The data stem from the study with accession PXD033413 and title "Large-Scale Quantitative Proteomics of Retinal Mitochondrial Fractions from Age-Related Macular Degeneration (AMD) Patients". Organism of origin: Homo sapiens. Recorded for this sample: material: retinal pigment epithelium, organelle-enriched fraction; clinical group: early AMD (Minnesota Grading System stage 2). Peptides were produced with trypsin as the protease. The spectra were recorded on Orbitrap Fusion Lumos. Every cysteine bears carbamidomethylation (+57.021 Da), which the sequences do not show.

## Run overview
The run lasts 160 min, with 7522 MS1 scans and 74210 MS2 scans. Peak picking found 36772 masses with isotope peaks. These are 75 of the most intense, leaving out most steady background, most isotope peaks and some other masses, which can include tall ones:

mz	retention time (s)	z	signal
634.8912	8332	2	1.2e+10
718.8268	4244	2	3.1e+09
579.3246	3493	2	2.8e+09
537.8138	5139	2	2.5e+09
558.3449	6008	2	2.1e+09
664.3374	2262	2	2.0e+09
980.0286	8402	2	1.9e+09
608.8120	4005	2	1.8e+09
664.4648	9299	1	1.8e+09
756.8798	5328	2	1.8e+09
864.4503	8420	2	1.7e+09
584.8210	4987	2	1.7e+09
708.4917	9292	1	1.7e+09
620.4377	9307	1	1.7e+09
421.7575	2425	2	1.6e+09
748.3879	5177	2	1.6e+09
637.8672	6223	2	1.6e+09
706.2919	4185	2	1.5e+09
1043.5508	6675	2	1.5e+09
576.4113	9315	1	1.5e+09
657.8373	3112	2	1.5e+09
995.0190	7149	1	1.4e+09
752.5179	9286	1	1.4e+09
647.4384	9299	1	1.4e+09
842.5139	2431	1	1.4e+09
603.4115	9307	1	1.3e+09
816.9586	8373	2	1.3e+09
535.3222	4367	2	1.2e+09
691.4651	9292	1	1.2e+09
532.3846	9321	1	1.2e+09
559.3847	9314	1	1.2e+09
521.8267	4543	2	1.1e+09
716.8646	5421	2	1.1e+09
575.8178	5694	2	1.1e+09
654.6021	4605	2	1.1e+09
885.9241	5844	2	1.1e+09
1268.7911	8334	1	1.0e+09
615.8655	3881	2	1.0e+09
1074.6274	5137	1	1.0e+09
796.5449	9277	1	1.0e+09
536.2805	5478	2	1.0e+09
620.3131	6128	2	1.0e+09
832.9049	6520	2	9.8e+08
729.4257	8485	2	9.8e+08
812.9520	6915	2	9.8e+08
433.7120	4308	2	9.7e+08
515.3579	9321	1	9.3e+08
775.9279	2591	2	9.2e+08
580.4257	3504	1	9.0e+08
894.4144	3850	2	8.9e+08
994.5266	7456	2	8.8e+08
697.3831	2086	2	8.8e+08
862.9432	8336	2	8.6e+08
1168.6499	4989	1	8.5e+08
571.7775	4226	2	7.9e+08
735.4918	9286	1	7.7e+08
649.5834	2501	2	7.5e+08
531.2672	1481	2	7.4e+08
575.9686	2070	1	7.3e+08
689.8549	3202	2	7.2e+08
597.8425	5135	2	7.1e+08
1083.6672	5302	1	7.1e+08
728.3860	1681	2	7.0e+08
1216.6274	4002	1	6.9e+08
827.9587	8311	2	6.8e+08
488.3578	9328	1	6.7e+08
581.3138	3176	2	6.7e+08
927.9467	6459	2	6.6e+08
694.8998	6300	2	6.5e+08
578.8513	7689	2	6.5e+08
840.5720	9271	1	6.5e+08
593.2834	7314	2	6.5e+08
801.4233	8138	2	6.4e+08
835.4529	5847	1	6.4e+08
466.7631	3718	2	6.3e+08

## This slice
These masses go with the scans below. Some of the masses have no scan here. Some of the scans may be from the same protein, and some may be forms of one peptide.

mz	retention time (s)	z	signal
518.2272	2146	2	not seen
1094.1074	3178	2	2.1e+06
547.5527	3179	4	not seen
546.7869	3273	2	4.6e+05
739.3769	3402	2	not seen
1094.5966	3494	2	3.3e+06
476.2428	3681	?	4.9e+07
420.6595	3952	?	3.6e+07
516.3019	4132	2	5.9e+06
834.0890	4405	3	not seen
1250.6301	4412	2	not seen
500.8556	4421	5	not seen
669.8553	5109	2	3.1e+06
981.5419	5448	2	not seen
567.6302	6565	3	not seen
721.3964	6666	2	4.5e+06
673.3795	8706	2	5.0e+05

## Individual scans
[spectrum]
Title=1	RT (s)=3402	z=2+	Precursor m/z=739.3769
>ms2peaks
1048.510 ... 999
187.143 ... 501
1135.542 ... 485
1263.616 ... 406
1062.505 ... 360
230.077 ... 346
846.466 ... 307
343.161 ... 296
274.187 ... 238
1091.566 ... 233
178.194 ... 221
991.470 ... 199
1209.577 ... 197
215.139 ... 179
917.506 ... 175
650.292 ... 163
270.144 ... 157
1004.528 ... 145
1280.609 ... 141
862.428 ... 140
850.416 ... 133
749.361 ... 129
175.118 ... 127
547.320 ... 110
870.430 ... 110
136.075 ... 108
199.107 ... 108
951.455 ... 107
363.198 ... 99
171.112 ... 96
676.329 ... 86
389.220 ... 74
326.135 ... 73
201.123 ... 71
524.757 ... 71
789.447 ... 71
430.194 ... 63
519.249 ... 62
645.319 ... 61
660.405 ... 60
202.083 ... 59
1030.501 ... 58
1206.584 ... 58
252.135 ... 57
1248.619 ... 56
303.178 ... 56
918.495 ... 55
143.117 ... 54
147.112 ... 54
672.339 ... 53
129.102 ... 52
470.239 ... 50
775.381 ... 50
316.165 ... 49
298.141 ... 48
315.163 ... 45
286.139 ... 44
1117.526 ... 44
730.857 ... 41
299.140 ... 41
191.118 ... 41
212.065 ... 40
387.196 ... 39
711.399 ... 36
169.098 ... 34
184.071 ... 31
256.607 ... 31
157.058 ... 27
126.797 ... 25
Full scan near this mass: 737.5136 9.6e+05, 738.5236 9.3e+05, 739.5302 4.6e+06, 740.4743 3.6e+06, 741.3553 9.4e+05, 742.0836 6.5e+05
First choice: TLGDSSAGEIALSTR
Probability: 0.99
Also possible: none in contention
Protein: Platelet-derived growth factor receptor beta (PDGFRB, P09619)
Assigned peaks:
175.12  y_1
363.20  y_3
547.32  y_5
660.41  y_6
789.45  y_7
846.47  y_8
917.51  y_9
1004.53  y_10
1091.57  y_11
1206.58  y_12
1263.62  y_13
215.14  b_2
187.14  a_2
730.86  prec-NH3²⁺
286.14  int LGD
Probably co-isolated: NDLSPTTVMSEGAR/2 at m/z 739.35, with b_2 230.08, y_3 303.18, b_3 343.16, b_4 430.19, y_5 519.25, y_6 650.29, y_7 749.36, y_9 951.46, y_10 1048.51, y_11 1135.54, y_12 1248.62

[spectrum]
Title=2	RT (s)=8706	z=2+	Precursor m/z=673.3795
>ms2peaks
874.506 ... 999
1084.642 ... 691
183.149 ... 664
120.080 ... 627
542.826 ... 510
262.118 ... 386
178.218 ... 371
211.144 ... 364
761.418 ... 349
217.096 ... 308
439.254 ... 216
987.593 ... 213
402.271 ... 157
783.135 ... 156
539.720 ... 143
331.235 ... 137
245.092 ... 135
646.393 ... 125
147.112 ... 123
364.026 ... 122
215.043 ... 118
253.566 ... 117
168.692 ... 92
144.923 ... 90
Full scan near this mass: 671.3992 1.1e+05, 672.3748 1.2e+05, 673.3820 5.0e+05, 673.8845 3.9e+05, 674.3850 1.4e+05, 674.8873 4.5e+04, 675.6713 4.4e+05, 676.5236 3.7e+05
First choice: FNPILDMLAALK
Probability: 0.99
Also possible: none in contention
Protein: Phosphorylase b kinase regulatory subunit beta (PHKB, Q93100)
Assigned peaks:
147.11  y_1
331.24  y_3
402.27  y_4
646.39  y_6
761.42  y_7
874.51  y_8
987.59  y_9
1084.64  y_10
542.83  y_10²⁺
262.12  b_2
245.09  b_2-NH3
183.15  int PI-CO
211.14  int PI
439.25  int PILD
120.08  imm F

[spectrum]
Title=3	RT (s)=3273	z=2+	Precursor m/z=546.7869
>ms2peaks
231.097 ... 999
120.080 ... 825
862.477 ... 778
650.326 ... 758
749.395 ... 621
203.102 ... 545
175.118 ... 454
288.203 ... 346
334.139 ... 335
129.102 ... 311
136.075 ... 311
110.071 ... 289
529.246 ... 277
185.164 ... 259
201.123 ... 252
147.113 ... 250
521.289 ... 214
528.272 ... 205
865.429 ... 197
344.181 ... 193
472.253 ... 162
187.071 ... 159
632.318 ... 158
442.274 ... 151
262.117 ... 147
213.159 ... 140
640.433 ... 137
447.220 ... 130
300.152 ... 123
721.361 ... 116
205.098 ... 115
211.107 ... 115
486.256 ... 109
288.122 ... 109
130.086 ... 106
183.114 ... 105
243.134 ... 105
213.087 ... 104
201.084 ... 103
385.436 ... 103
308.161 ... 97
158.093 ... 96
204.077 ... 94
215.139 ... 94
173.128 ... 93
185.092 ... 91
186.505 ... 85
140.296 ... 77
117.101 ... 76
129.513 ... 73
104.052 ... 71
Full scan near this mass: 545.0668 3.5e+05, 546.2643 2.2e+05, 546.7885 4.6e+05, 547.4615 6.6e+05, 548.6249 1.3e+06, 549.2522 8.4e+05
First choice: TELVEQAFR
Probability: 0.99
Also possible: none in contention
Protein: Protein-L-isoaspartate O-methyltransferase domain-containing protein 2 (PCMTD2, Q9NV79)
Assigned peaks:
175.12  y_1
521.29  y_4
650.33  y_5
749.40  y_6
862.48  y_7
231.10  b_2
344.18  b_3
158.09  y_1-NH3
632.32  y_5-H2O
213.09  b_2-H2O
203.10  a_2
185.16  int LV-CO
213.16  int LV
215.14  int EL-CO
243.13  int EL
120.08  imm F

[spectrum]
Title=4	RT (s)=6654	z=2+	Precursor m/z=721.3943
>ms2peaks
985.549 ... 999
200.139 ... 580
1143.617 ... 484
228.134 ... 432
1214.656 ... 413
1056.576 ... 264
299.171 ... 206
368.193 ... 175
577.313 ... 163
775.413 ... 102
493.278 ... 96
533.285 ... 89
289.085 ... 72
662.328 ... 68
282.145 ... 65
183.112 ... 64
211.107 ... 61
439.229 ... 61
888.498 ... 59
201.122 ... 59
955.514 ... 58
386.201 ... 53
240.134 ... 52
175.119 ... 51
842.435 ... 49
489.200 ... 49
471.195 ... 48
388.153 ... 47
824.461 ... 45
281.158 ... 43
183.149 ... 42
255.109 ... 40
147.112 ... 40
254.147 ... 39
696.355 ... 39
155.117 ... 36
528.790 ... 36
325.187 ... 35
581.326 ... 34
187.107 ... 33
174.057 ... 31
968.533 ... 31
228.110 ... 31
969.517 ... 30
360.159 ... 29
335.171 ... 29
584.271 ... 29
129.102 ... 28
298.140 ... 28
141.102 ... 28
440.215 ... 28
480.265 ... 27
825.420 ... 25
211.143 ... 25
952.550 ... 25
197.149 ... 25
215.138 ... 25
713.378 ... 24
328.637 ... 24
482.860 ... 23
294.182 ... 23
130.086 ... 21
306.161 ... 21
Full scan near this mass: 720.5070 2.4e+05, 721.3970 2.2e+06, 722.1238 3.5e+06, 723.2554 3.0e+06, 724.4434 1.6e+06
First choice: NLASAPLLEQVMR
Probability: 0.99
Also possible: none in contention
Protein: Sterol 26-hydroxylase, mitochondrial (CYP27A1, Q02318)
Assigned peaks:
175.12  y_1
306.16  y_2
533.29  y_4
662.33  y_5
775.41  y_6
888.50  y_7
985.55  y_8
493.28  y_8²⁺
1056.58  y_9
528.79  y_9²⁺
1143.62  y_10
1214.66  y_11
228.13  b_2
299.17  b_3
386.20  b_4
968.53  y_8-NH3
211.11  b_2-NH3
281.16  b_3-H2O
282.15  b_3-NH3
368.19  b_4-H2O
439.23  b_5-H2O
440.22  b_5-NH3
200.14  a_2
183.15  int PL-CO
211.14  int PL
581.33  int PLLEQ

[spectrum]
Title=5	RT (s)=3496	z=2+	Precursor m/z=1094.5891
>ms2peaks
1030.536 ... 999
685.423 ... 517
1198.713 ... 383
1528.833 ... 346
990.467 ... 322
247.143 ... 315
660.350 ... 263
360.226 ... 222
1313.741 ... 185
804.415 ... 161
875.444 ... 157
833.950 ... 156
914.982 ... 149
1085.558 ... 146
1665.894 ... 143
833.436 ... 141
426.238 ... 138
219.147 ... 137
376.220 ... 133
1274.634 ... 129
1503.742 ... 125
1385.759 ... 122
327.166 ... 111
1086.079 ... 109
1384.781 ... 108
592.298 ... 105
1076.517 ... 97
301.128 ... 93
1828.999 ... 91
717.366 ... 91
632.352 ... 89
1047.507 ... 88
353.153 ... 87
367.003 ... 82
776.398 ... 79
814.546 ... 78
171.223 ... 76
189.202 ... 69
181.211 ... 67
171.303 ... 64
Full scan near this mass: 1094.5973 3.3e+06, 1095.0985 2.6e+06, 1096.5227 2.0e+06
First choice: VFIYHGSAN[Deamidated]GINTKPTQVLK
Probability: 0.99
Also possible: none in contention
Protein: Integrin alpha-6 (ITGA6, P23229)
Assigned peaks:
685.42  y_6
1198.71  y_11
1313.74  y_12
1384.78  y_13
1528.83  y_15
1665.89  y_16
914.98  y_17²⁺
247.14  b_2
360.23  b_3
660.35  b_5
717.37  b_6
875.44  b_8
990.47  b_9
1503.74  b_14
219.15  a_2
632.35  a_5
1086.08  prec-NH3²⁺
301.13  int YH
327.17  int PTQ

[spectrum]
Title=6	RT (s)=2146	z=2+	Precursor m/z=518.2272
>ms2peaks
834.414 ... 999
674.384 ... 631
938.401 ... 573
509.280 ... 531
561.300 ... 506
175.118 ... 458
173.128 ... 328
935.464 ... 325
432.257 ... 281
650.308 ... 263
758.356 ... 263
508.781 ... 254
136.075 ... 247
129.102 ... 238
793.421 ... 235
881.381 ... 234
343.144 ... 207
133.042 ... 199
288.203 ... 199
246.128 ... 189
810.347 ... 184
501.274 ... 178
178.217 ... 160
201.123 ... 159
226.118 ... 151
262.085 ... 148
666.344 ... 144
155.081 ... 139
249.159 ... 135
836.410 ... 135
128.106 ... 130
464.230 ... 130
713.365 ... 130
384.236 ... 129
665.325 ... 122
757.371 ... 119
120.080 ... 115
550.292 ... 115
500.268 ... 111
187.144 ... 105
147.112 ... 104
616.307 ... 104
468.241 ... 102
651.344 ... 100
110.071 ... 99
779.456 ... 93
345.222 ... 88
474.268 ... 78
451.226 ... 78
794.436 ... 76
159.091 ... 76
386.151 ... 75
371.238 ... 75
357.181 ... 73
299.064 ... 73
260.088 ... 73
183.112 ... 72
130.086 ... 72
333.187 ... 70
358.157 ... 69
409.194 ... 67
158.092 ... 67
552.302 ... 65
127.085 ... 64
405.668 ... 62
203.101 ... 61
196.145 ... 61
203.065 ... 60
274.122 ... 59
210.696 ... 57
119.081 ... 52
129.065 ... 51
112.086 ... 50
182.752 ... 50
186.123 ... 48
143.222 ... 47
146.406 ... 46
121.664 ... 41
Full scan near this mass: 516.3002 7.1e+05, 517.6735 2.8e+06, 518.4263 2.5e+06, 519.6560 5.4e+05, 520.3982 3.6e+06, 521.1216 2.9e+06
First choice: PGACWMASR
Probability: 0.99
Also possible: none in contention
Protein: GPI ethanolamine phosphate transferase 3, catalytic subunit (PIGO, Q8TEQ8)
Assigned peaks:
175.12  y_1
333.19  y_3
464.23  y_4
650.31  y_5
810.35  y_6
405.67  y_6²⁺
881.38  y_7
938.40  y_8
155.08  b_2
226.12  b_3
386.15  b_4
158.09  y_1-NH3
127.09  a_2
358.16  a_4
112.09  imm R-NH3
133.04  imm C(cam)
159.09  imm W

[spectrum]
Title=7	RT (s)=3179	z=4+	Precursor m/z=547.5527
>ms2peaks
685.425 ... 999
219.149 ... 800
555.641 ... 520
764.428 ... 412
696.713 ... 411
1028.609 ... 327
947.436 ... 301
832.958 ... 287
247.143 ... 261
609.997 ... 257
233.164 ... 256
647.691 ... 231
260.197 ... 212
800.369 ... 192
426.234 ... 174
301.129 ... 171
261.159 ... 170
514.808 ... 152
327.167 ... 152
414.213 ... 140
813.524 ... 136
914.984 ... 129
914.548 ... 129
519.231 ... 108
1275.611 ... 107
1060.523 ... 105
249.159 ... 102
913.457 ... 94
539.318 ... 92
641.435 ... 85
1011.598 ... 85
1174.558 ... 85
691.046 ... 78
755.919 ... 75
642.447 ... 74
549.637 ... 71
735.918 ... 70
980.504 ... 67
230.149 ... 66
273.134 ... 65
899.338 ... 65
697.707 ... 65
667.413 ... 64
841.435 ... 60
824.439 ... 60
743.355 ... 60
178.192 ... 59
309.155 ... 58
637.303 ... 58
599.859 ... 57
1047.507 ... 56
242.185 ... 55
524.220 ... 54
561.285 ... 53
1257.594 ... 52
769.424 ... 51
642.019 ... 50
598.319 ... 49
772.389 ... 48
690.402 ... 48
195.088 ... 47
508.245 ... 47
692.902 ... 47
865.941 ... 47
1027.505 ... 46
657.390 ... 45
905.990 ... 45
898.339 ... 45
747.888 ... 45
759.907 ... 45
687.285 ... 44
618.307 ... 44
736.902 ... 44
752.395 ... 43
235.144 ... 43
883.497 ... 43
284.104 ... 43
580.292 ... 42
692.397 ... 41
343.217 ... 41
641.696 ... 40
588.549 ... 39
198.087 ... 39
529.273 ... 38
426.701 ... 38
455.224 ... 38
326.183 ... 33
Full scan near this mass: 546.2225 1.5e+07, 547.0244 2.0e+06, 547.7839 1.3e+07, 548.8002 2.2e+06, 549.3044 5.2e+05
First choice: VFIYHGSANGINTKPTQVLK
Probability: 0.99
Also possible: none in contention
Protein: Integrin alpha-6 (ITGA6, P23229)
Assigned peaks:
260.20  y_2
685.43  y_6
343.22  y_6²⁺
813.52  y_7
1028.61  y_9
514.81  y_9²⁺
599.86  y_11²⁺
692.40  y_13²⁺
735.92  y_14²⁺
764.43  y_15²⁺
832.96  y_16²⁺
555.64  y_16³⁺
610.00  y_17³⁺
647.69  y_18³⁺
696.71  y_19³⁺
247.14  b_2
580.29  b_11²⁺
242.19  y_2-H2O
667.41  y_6-H2O
755.92  y_15-NH3²⁺
824.44  y_16-NH3²⁺
219.15  a_2
195.09  int HG
230.15  int TK
233.16  int FI-CO
261.16  int FI
273.13  int YH-CO
301.13  int YH
309.16  int PTQ-H2O
327.17  int PTQ
414.21  int IYH
426.23  int PTQV
539.32  int PTQVL
561.29  int FIYH
692.90  y_13²⁺ M+1

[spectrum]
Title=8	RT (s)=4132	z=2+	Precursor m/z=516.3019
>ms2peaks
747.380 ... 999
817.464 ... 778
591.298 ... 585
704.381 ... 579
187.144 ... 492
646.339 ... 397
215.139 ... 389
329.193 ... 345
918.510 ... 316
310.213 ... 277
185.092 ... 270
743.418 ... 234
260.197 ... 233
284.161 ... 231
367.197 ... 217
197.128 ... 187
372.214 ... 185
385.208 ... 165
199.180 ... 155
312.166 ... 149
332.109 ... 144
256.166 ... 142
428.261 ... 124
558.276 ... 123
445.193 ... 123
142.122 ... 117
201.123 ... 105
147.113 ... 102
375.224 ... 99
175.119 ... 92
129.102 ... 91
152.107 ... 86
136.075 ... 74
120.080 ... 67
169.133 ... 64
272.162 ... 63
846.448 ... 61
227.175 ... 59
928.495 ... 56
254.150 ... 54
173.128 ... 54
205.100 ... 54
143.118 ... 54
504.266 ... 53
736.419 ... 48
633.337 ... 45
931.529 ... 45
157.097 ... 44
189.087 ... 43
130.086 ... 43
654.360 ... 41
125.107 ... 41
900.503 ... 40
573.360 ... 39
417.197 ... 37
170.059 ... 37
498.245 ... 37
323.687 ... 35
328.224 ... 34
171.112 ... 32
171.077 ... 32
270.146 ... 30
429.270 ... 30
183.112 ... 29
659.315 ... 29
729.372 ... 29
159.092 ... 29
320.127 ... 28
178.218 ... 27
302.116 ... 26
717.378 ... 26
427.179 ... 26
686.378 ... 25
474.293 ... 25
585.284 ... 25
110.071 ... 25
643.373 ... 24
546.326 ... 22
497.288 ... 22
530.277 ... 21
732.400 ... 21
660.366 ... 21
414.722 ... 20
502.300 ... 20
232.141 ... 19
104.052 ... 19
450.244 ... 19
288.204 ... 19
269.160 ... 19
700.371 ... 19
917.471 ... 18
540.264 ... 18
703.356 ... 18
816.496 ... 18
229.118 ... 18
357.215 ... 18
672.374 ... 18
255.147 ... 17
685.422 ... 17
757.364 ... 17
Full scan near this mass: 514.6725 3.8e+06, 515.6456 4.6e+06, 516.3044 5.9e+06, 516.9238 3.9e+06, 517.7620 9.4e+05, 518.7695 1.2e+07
First choice: LTLISEDIK
Probability: 0.99
Also possible: none in contention
Protein: Tyrosine-protein phosphatase non-receptor type 1 (PTPN1, P18031)
Assigned peaks:
147.11  y_1
260.20  y_2
375.22  y_3
504.27  y_4
591.30  y_5
704.38  y_6
817.46  y_7
918.51  y_8
215.14  b_2
328.22  b_3
129.10  y_1-H2O
130.09  y_1-NH3
357.22  y_3-H2O
900.50  y_8-H2O
197.13  b_2-H2O
310.21  b_3-H2O
187.14  a_2
332.11  int SED
445.19  int ISED

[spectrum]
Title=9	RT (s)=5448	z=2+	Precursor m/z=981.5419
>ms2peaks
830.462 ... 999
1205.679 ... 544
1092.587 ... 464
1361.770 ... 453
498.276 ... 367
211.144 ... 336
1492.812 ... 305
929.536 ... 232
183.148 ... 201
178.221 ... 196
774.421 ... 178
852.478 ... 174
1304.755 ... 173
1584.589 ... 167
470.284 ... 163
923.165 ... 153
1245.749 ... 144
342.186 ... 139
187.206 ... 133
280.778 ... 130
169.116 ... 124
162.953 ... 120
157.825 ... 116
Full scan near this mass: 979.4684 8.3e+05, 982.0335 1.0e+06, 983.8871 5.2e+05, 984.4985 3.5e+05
First choice: MKPLMGVIYVPLTDKEK
Probability: 0.90
Also possible: none in contention
Protein: Protein-L-isoaspartate(D-aspartate) O-methyltransferase (PCMT1, P22061)
Assigned peaks:
830.46  y_7
929.54  y_8
1092.59  y_9
1205.68  y_10
1304.76  y_11
1361.77  y_12
1492.81  y_13
470.28  b_4
852.48  b_8-H2O
183.15  int PL-CO
211.14  int PL
342.19  int PLM
498.28  int PLMGV

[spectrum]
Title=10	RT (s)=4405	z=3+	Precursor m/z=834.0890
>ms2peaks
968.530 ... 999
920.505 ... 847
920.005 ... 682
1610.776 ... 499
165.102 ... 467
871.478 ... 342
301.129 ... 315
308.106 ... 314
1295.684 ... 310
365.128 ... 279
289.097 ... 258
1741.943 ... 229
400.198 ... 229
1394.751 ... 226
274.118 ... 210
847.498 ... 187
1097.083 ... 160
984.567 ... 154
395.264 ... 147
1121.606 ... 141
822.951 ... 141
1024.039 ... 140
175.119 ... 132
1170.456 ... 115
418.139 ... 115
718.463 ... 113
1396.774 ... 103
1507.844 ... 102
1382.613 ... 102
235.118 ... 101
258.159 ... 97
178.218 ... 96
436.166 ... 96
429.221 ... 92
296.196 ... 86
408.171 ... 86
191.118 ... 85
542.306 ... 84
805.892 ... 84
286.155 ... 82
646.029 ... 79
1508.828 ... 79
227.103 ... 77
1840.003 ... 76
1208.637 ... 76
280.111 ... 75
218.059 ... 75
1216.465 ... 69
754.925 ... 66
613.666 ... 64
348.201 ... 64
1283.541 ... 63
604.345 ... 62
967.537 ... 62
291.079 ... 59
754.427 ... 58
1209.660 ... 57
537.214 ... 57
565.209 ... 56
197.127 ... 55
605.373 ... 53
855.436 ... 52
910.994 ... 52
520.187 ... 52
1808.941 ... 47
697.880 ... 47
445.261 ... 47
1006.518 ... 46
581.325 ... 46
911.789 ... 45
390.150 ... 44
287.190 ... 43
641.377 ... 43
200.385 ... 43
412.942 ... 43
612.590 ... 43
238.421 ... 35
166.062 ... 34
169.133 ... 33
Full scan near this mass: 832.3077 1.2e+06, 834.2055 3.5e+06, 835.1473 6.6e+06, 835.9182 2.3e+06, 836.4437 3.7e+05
First choice: FCGAEPPPHLVSSHHELAVLFR
Probability: 0.99
Also possible: none in contention
Protein: Membrane frizzled-related protein (MFRP, Q9BY79)
Assigned peaks:
175.12  y_1
605.37  y_5
718.46  y_6
847.50  y_7
984.57  y_8
1121.61  y_9
1208.64  y_10
1295.68  y_11
1394.75  y_12
697.88  y_12²⁺
1507.84  y_13
754.43  y_13²⁺
822.95  y_14²⁺
1741.94  y_15
871.48  y_15²⁺
920.01  y_16²⁺
968.53  y_17²⁺
1097.08  y_20²⁺
308.11  b_2
365.13  b_3
436.17  b_4
565.21  b_5
967.54  y_8-NH3
910.99  y_16-H2O²⁺
1024.04  y_18-H2O²⁺
280.11  a_2
408.17  a_4
537.21  a_5
218.06  int CG
227.10  int EP
235.12  int PH
289.10  int CGA
348.20  int PHL
418.14  int CGAE
429.22  int PPPH
542.31  int PPPHL
641.38  int PPPHLV
754.93  y_13²⁺ M+1
920.51  y_16²⁺ M+1

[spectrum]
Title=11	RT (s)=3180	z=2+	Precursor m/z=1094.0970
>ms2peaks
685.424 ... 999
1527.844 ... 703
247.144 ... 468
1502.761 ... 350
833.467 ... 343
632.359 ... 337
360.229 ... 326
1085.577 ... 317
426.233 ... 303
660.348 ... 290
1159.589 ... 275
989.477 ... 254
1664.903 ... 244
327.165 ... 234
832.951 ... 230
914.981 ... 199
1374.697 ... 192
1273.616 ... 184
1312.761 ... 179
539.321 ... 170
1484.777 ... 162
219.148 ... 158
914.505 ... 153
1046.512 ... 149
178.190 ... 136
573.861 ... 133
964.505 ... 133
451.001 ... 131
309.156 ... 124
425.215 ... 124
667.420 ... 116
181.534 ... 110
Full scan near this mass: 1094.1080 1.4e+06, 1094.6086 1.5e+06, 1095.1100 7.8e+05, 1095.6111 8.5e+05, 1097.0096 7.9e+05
Same neutral mass as scan 7, in a different charge state and at about the same time. The peaks in common include scan 7's b_2, y_6 and y_16²⁺.
First choice: VFIYHGSANGINTKPTQVLK
Probability: 0.99
Also possible: none in contention
Protein: Integrin alpha-6 (ITGA6, P23229)
Assigned peaks:
685.42  y_6
1312.76  y_12
1527.84  y_15
1664.90  y_16
832.95  y_16²⁺
914.51  y_17²⁺
247.14  b_2
360.23  b_3
660.35  b_5
989.48  b_9
1046.51  b_10
1159.59  b_11
1273.62  b_12
1374.70  b_13
1502.76  b_14
914.98  b_17²⁺
964.51  b_18²⁺
667.42  y_6-H2O
1484.78  b_14-H2O
219.15  a_2
632.36  a_5
1085.58  prec-NH3²⁺
309.16  int PTQ-H2O
327.17  int PTQ
426.23  int PTQV
539.32  int PTQVL

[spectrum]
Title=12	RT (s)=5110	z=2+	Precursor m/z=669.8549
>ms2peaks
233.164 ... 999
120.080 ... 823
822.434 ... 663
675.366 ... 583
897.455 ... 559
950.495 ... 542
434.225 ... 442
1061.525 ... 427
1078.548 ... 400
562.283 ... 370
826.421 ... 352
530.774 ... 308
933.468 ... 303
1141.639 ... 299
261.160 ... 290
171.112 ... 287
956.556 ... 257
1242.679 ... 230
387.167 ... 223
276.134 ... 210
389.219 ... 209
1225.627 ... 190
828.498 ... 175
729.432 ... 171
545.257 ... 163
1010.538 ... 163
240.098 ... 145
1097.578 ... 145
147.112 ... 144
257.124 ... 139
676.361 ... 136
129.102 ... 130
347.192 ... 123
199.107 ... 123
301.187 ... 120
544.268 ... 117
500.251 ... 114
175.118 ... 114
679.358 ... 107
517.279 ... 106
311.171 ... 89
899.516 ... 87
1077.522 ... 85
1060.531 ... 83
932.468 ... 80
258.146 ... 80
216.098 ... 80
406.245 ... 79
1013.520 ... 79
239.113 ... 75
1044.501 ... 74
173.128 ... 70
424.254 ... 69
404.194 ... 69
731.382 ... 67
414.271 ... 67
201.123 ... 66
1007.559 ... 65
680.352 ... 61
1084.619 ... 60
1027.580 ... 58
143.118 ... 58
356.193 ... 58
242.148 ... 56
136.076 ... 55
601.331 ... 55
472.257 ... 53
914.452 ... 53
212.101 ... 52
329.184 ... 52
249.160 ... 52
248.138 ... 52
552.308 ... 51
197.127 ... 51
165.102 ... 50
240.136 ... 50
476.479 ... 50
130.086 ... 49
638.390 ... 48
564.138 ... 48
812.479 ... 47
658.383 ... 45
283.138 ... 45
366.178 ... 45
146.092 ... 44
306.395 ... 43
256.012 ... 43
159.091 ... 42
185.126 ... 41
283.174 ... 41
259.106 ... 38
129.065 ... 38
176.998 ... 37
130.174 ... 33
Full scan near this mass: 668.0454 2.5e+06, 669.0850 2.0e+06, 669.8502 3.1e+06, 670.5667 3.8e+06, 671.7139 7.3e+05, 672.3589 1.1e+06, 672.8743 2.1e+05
First choice: LFQQFLQSAEK
Probability: 0.99
Also possible: none in contention
Protein: Rhodopsin kinase GRK1 (GRK1, Q15835)
Assigned peaks:
147.11  y_1
347.19  y_3
434.23  y_4
562.28  y_5
675.37  y_6
822.43  y_7
950.50  y_8
1078.55  y_9
1225.63  y_10
261.16  b_2
389.22  b_3
517.28  b_4
129.10  y_1-H2O
130.09  y_1-NH3
258.15  y_2-H2O
329.18  y_3-H2O
544.27  y_5-H2O
545.26  y_5-NH3
933.47  y_8-NH3
1061.53  y_9-NH3
530.77  y_9-H2O²⁺
500.25  b_4-NH3
233.16  a_2
216.10  int QS
242.15  int LQ
248.14  int FQ-CO
257.12  int QQ
276.13  int FQ
404.19  int FQQ
120.08  imm F

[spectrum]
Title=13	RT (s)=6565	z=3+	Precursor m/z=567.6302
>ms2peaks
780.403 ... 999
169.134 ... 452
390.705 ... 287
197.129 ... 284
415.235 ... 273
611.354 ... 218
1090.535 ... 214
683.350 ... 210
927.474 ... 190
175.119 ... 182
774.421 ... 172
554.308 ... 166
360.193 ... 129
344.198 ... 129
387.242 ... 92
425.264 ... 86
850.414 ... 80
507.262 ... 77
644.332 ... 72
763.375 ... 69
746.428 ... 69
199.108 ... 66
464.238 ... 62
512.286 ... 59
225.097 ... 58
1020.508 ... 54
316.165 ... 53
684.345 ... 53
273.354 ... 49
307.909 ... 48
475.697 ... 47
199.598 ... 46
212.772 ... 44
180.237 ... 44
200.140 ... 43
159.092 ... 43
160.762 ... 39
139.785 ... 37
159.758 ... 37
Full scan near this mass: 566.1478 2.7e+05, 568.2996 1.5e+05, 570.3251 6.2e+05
First choice: PVFAPVYFPEELHR
Probability: 0.99
Also possible: none in contention
Protein: Heme oxygenase 1 (HMOX1, P09601)
Assigned peaks:
175.12  y_1
425.26  y_3
554.31  y_4
683.35  y_5
780.40  y_6
390.71  y_6²⁺
927.47  y_7
464.24  y_7²⁺
1090.54  y_8
197.13  b_2
344.20  b_3
415.24  b_4
512.29  b_5
611.35  b_6
774.42  b_7
763.38  y_6-NH3
169.13  a_2
387.24  a_4
746.43  a_7
316.17  int FAP
360.19  int PVY
507.26  int PVYF

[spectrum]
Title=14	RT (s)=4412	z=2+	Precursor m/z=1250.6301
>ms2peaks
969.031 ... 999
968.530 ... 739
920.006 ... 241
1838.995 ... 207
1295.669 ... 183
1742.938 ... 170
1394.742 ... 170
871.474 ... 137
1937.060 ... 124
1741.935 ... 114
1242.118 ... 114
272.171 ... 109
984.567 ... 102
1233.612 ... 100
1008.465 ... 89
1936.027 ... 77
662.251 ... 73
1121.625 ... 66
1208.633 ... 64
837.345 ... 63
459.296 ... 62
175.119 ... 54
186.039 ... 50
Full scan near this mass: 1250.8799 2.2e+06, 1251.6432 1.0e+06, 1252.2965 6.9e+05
Same neutral mass as scan 10, at another charge and at about the same time. Shared peaks include that scan's y_9, y_10, y_11, y_12, y_15, y_15²⁺, y_16²⁺ and y_17²⁺.
First choice: FCGAEPPPHLVSSHHELAVLFR
Probability: 0.90
Also possible: none in contention
Protein: Membrane frizzled-related protein (MFRP, Q9BY79)
Assigned peaks:
175.12  y_1
984.57  y_8
1121.63  y_9
1208.63  y_10
1295.67  y_11
1394.74  y_12
1741.94  y_15
871.47  y_15²⁺
1839.00  y_16
920.01  y_16²⁺
1936.03  y_17
968.53  y_17²⁺
662.25  b_6
1242.12  prec-NH3²⁺
969.03  y_17²⁺ M+1
1742.94  y_15 M+1

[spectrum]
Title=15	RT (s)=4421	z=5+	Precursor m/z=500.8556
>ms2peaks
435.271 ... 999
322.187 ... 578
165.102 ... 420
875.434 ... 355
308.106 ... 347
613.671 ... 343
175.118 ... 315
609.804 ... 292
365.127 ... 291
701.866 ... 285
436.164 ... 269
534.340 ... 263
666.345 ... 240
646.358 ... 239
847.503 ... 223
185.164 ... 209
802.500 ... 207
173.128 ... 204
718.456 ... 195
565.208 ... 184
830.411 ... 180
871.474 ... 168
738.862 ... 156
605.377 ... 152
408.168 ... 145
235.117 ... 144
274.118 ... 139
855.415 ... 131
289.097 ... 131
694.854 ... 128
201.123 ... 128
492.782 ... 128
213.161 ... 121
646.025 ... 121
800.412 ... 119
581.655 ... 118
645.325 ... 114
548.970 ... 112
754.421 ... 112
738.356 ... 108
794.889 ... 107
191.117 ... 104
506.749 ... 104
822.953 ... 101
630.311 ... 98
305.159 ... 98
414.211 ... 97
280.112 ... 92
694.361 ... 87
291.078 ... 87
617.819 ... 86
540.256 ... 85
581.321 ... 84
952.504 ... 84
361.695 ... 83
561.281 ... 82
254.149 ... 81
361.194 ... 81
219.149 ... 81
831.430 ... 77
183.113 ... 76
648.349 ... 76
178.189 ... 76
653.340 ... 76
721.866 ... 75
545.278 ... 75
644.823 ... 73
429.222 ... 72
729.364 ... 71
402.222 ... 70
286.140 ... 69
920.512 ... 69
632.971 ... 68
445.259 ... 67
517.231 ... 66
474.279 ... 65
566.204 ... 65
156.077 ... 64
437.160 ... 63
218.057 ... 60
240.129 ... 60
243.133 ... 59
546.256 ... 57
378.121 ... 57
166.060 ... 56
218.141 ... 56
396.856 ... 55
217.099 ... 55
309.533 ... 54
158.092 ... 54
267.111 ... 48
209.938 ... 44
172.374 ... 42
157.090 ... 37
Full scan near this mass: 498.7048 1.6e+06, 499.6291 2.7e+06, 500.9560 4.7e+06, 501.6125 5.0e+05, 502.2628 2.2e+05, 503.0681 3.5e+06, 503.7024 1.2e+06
Same neutral mass as scan 10, in a different charge state and at about the same time. Recurring here: that scan's b_5, y_1, y_5, y_6, y_7, y_13²⁺, y_14²⁺ and y_15²⁺.
First choice: FCGAEPPPHLVSSHHELAVLFR
Probability: 0.99
Also possible: none in contention
Protein: Membrane frizzled-related protein (MFRP, Q9BY79)
Assigned peaks:
175.12  y_1
322.19  y_2
435.27  y_3
218.14  y_3²⁺
534.34  y_4
605.38  y_5
718.46  y_6
847.50  y_7
492.78  y_8²⁺
648.35  y_11²⁺
754.42  y_13²⁺
822.95  y_14²⁺
548.97  y_14³⁺
871.47  y_15²⁺
581.32  y_15³⁺
613.67  y_16³⁺
646.03  y_17³⁺
308.11  b_2
365.13  b_3
436.16  b_4
565.21  b_5
158.09  y_1-NH3
305.16  y_2-NH3
280.11  a_2
408.17  a_4
185.16  int LV-CO
213.16  int LV
218.06  int CG
235.12  int PH
243.13  int EL
289.10  int CGA
429.22  int PPPH
581.66  y_15³⁺ M+1
646.36  y_17³⁺ M+1

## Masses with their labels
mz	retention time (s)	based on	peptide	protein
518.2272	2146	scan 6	PGACWMASR	PIGO
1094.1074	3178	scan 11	VFIYHGSANGINTKPTQVLK	ITGA6
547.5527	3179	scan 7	VFIYHGSANGINTKPTQVLK	ITGA6
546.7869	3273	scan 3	TELVEQAFR	PCMTD2
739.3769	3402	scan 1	TLGDSSAGEIALSTR	PDGFRB
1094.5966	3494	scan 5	VFIYHGSAN[Deamidated]GINTKPTQVLK	ITGA6
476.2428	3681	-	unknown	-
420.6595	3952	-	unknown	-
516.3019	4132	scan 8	LTLISEDIK	PTPN1
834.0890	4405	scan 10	FCGAEPPPHLVSSHHELAVLFR	MFRP
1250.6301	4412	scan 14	FCGAEPPPHLVSSHHELAVLFR	MFRP
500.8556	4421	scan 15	FCGAEPPPHLVSSHHELAVLFR	MFRP
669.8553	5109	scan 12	LFQQFLQSAEK	GRK1
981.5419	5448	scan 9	MKPLMGVIYVPLTDKEK	PCMT1
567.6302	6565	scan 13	PVFAPVYFPEELHR	HMOX1
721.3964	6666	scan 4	NLASAPLLEQVMR	CYP27A1
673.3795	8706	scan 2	FNPILDMLAALK	PHKB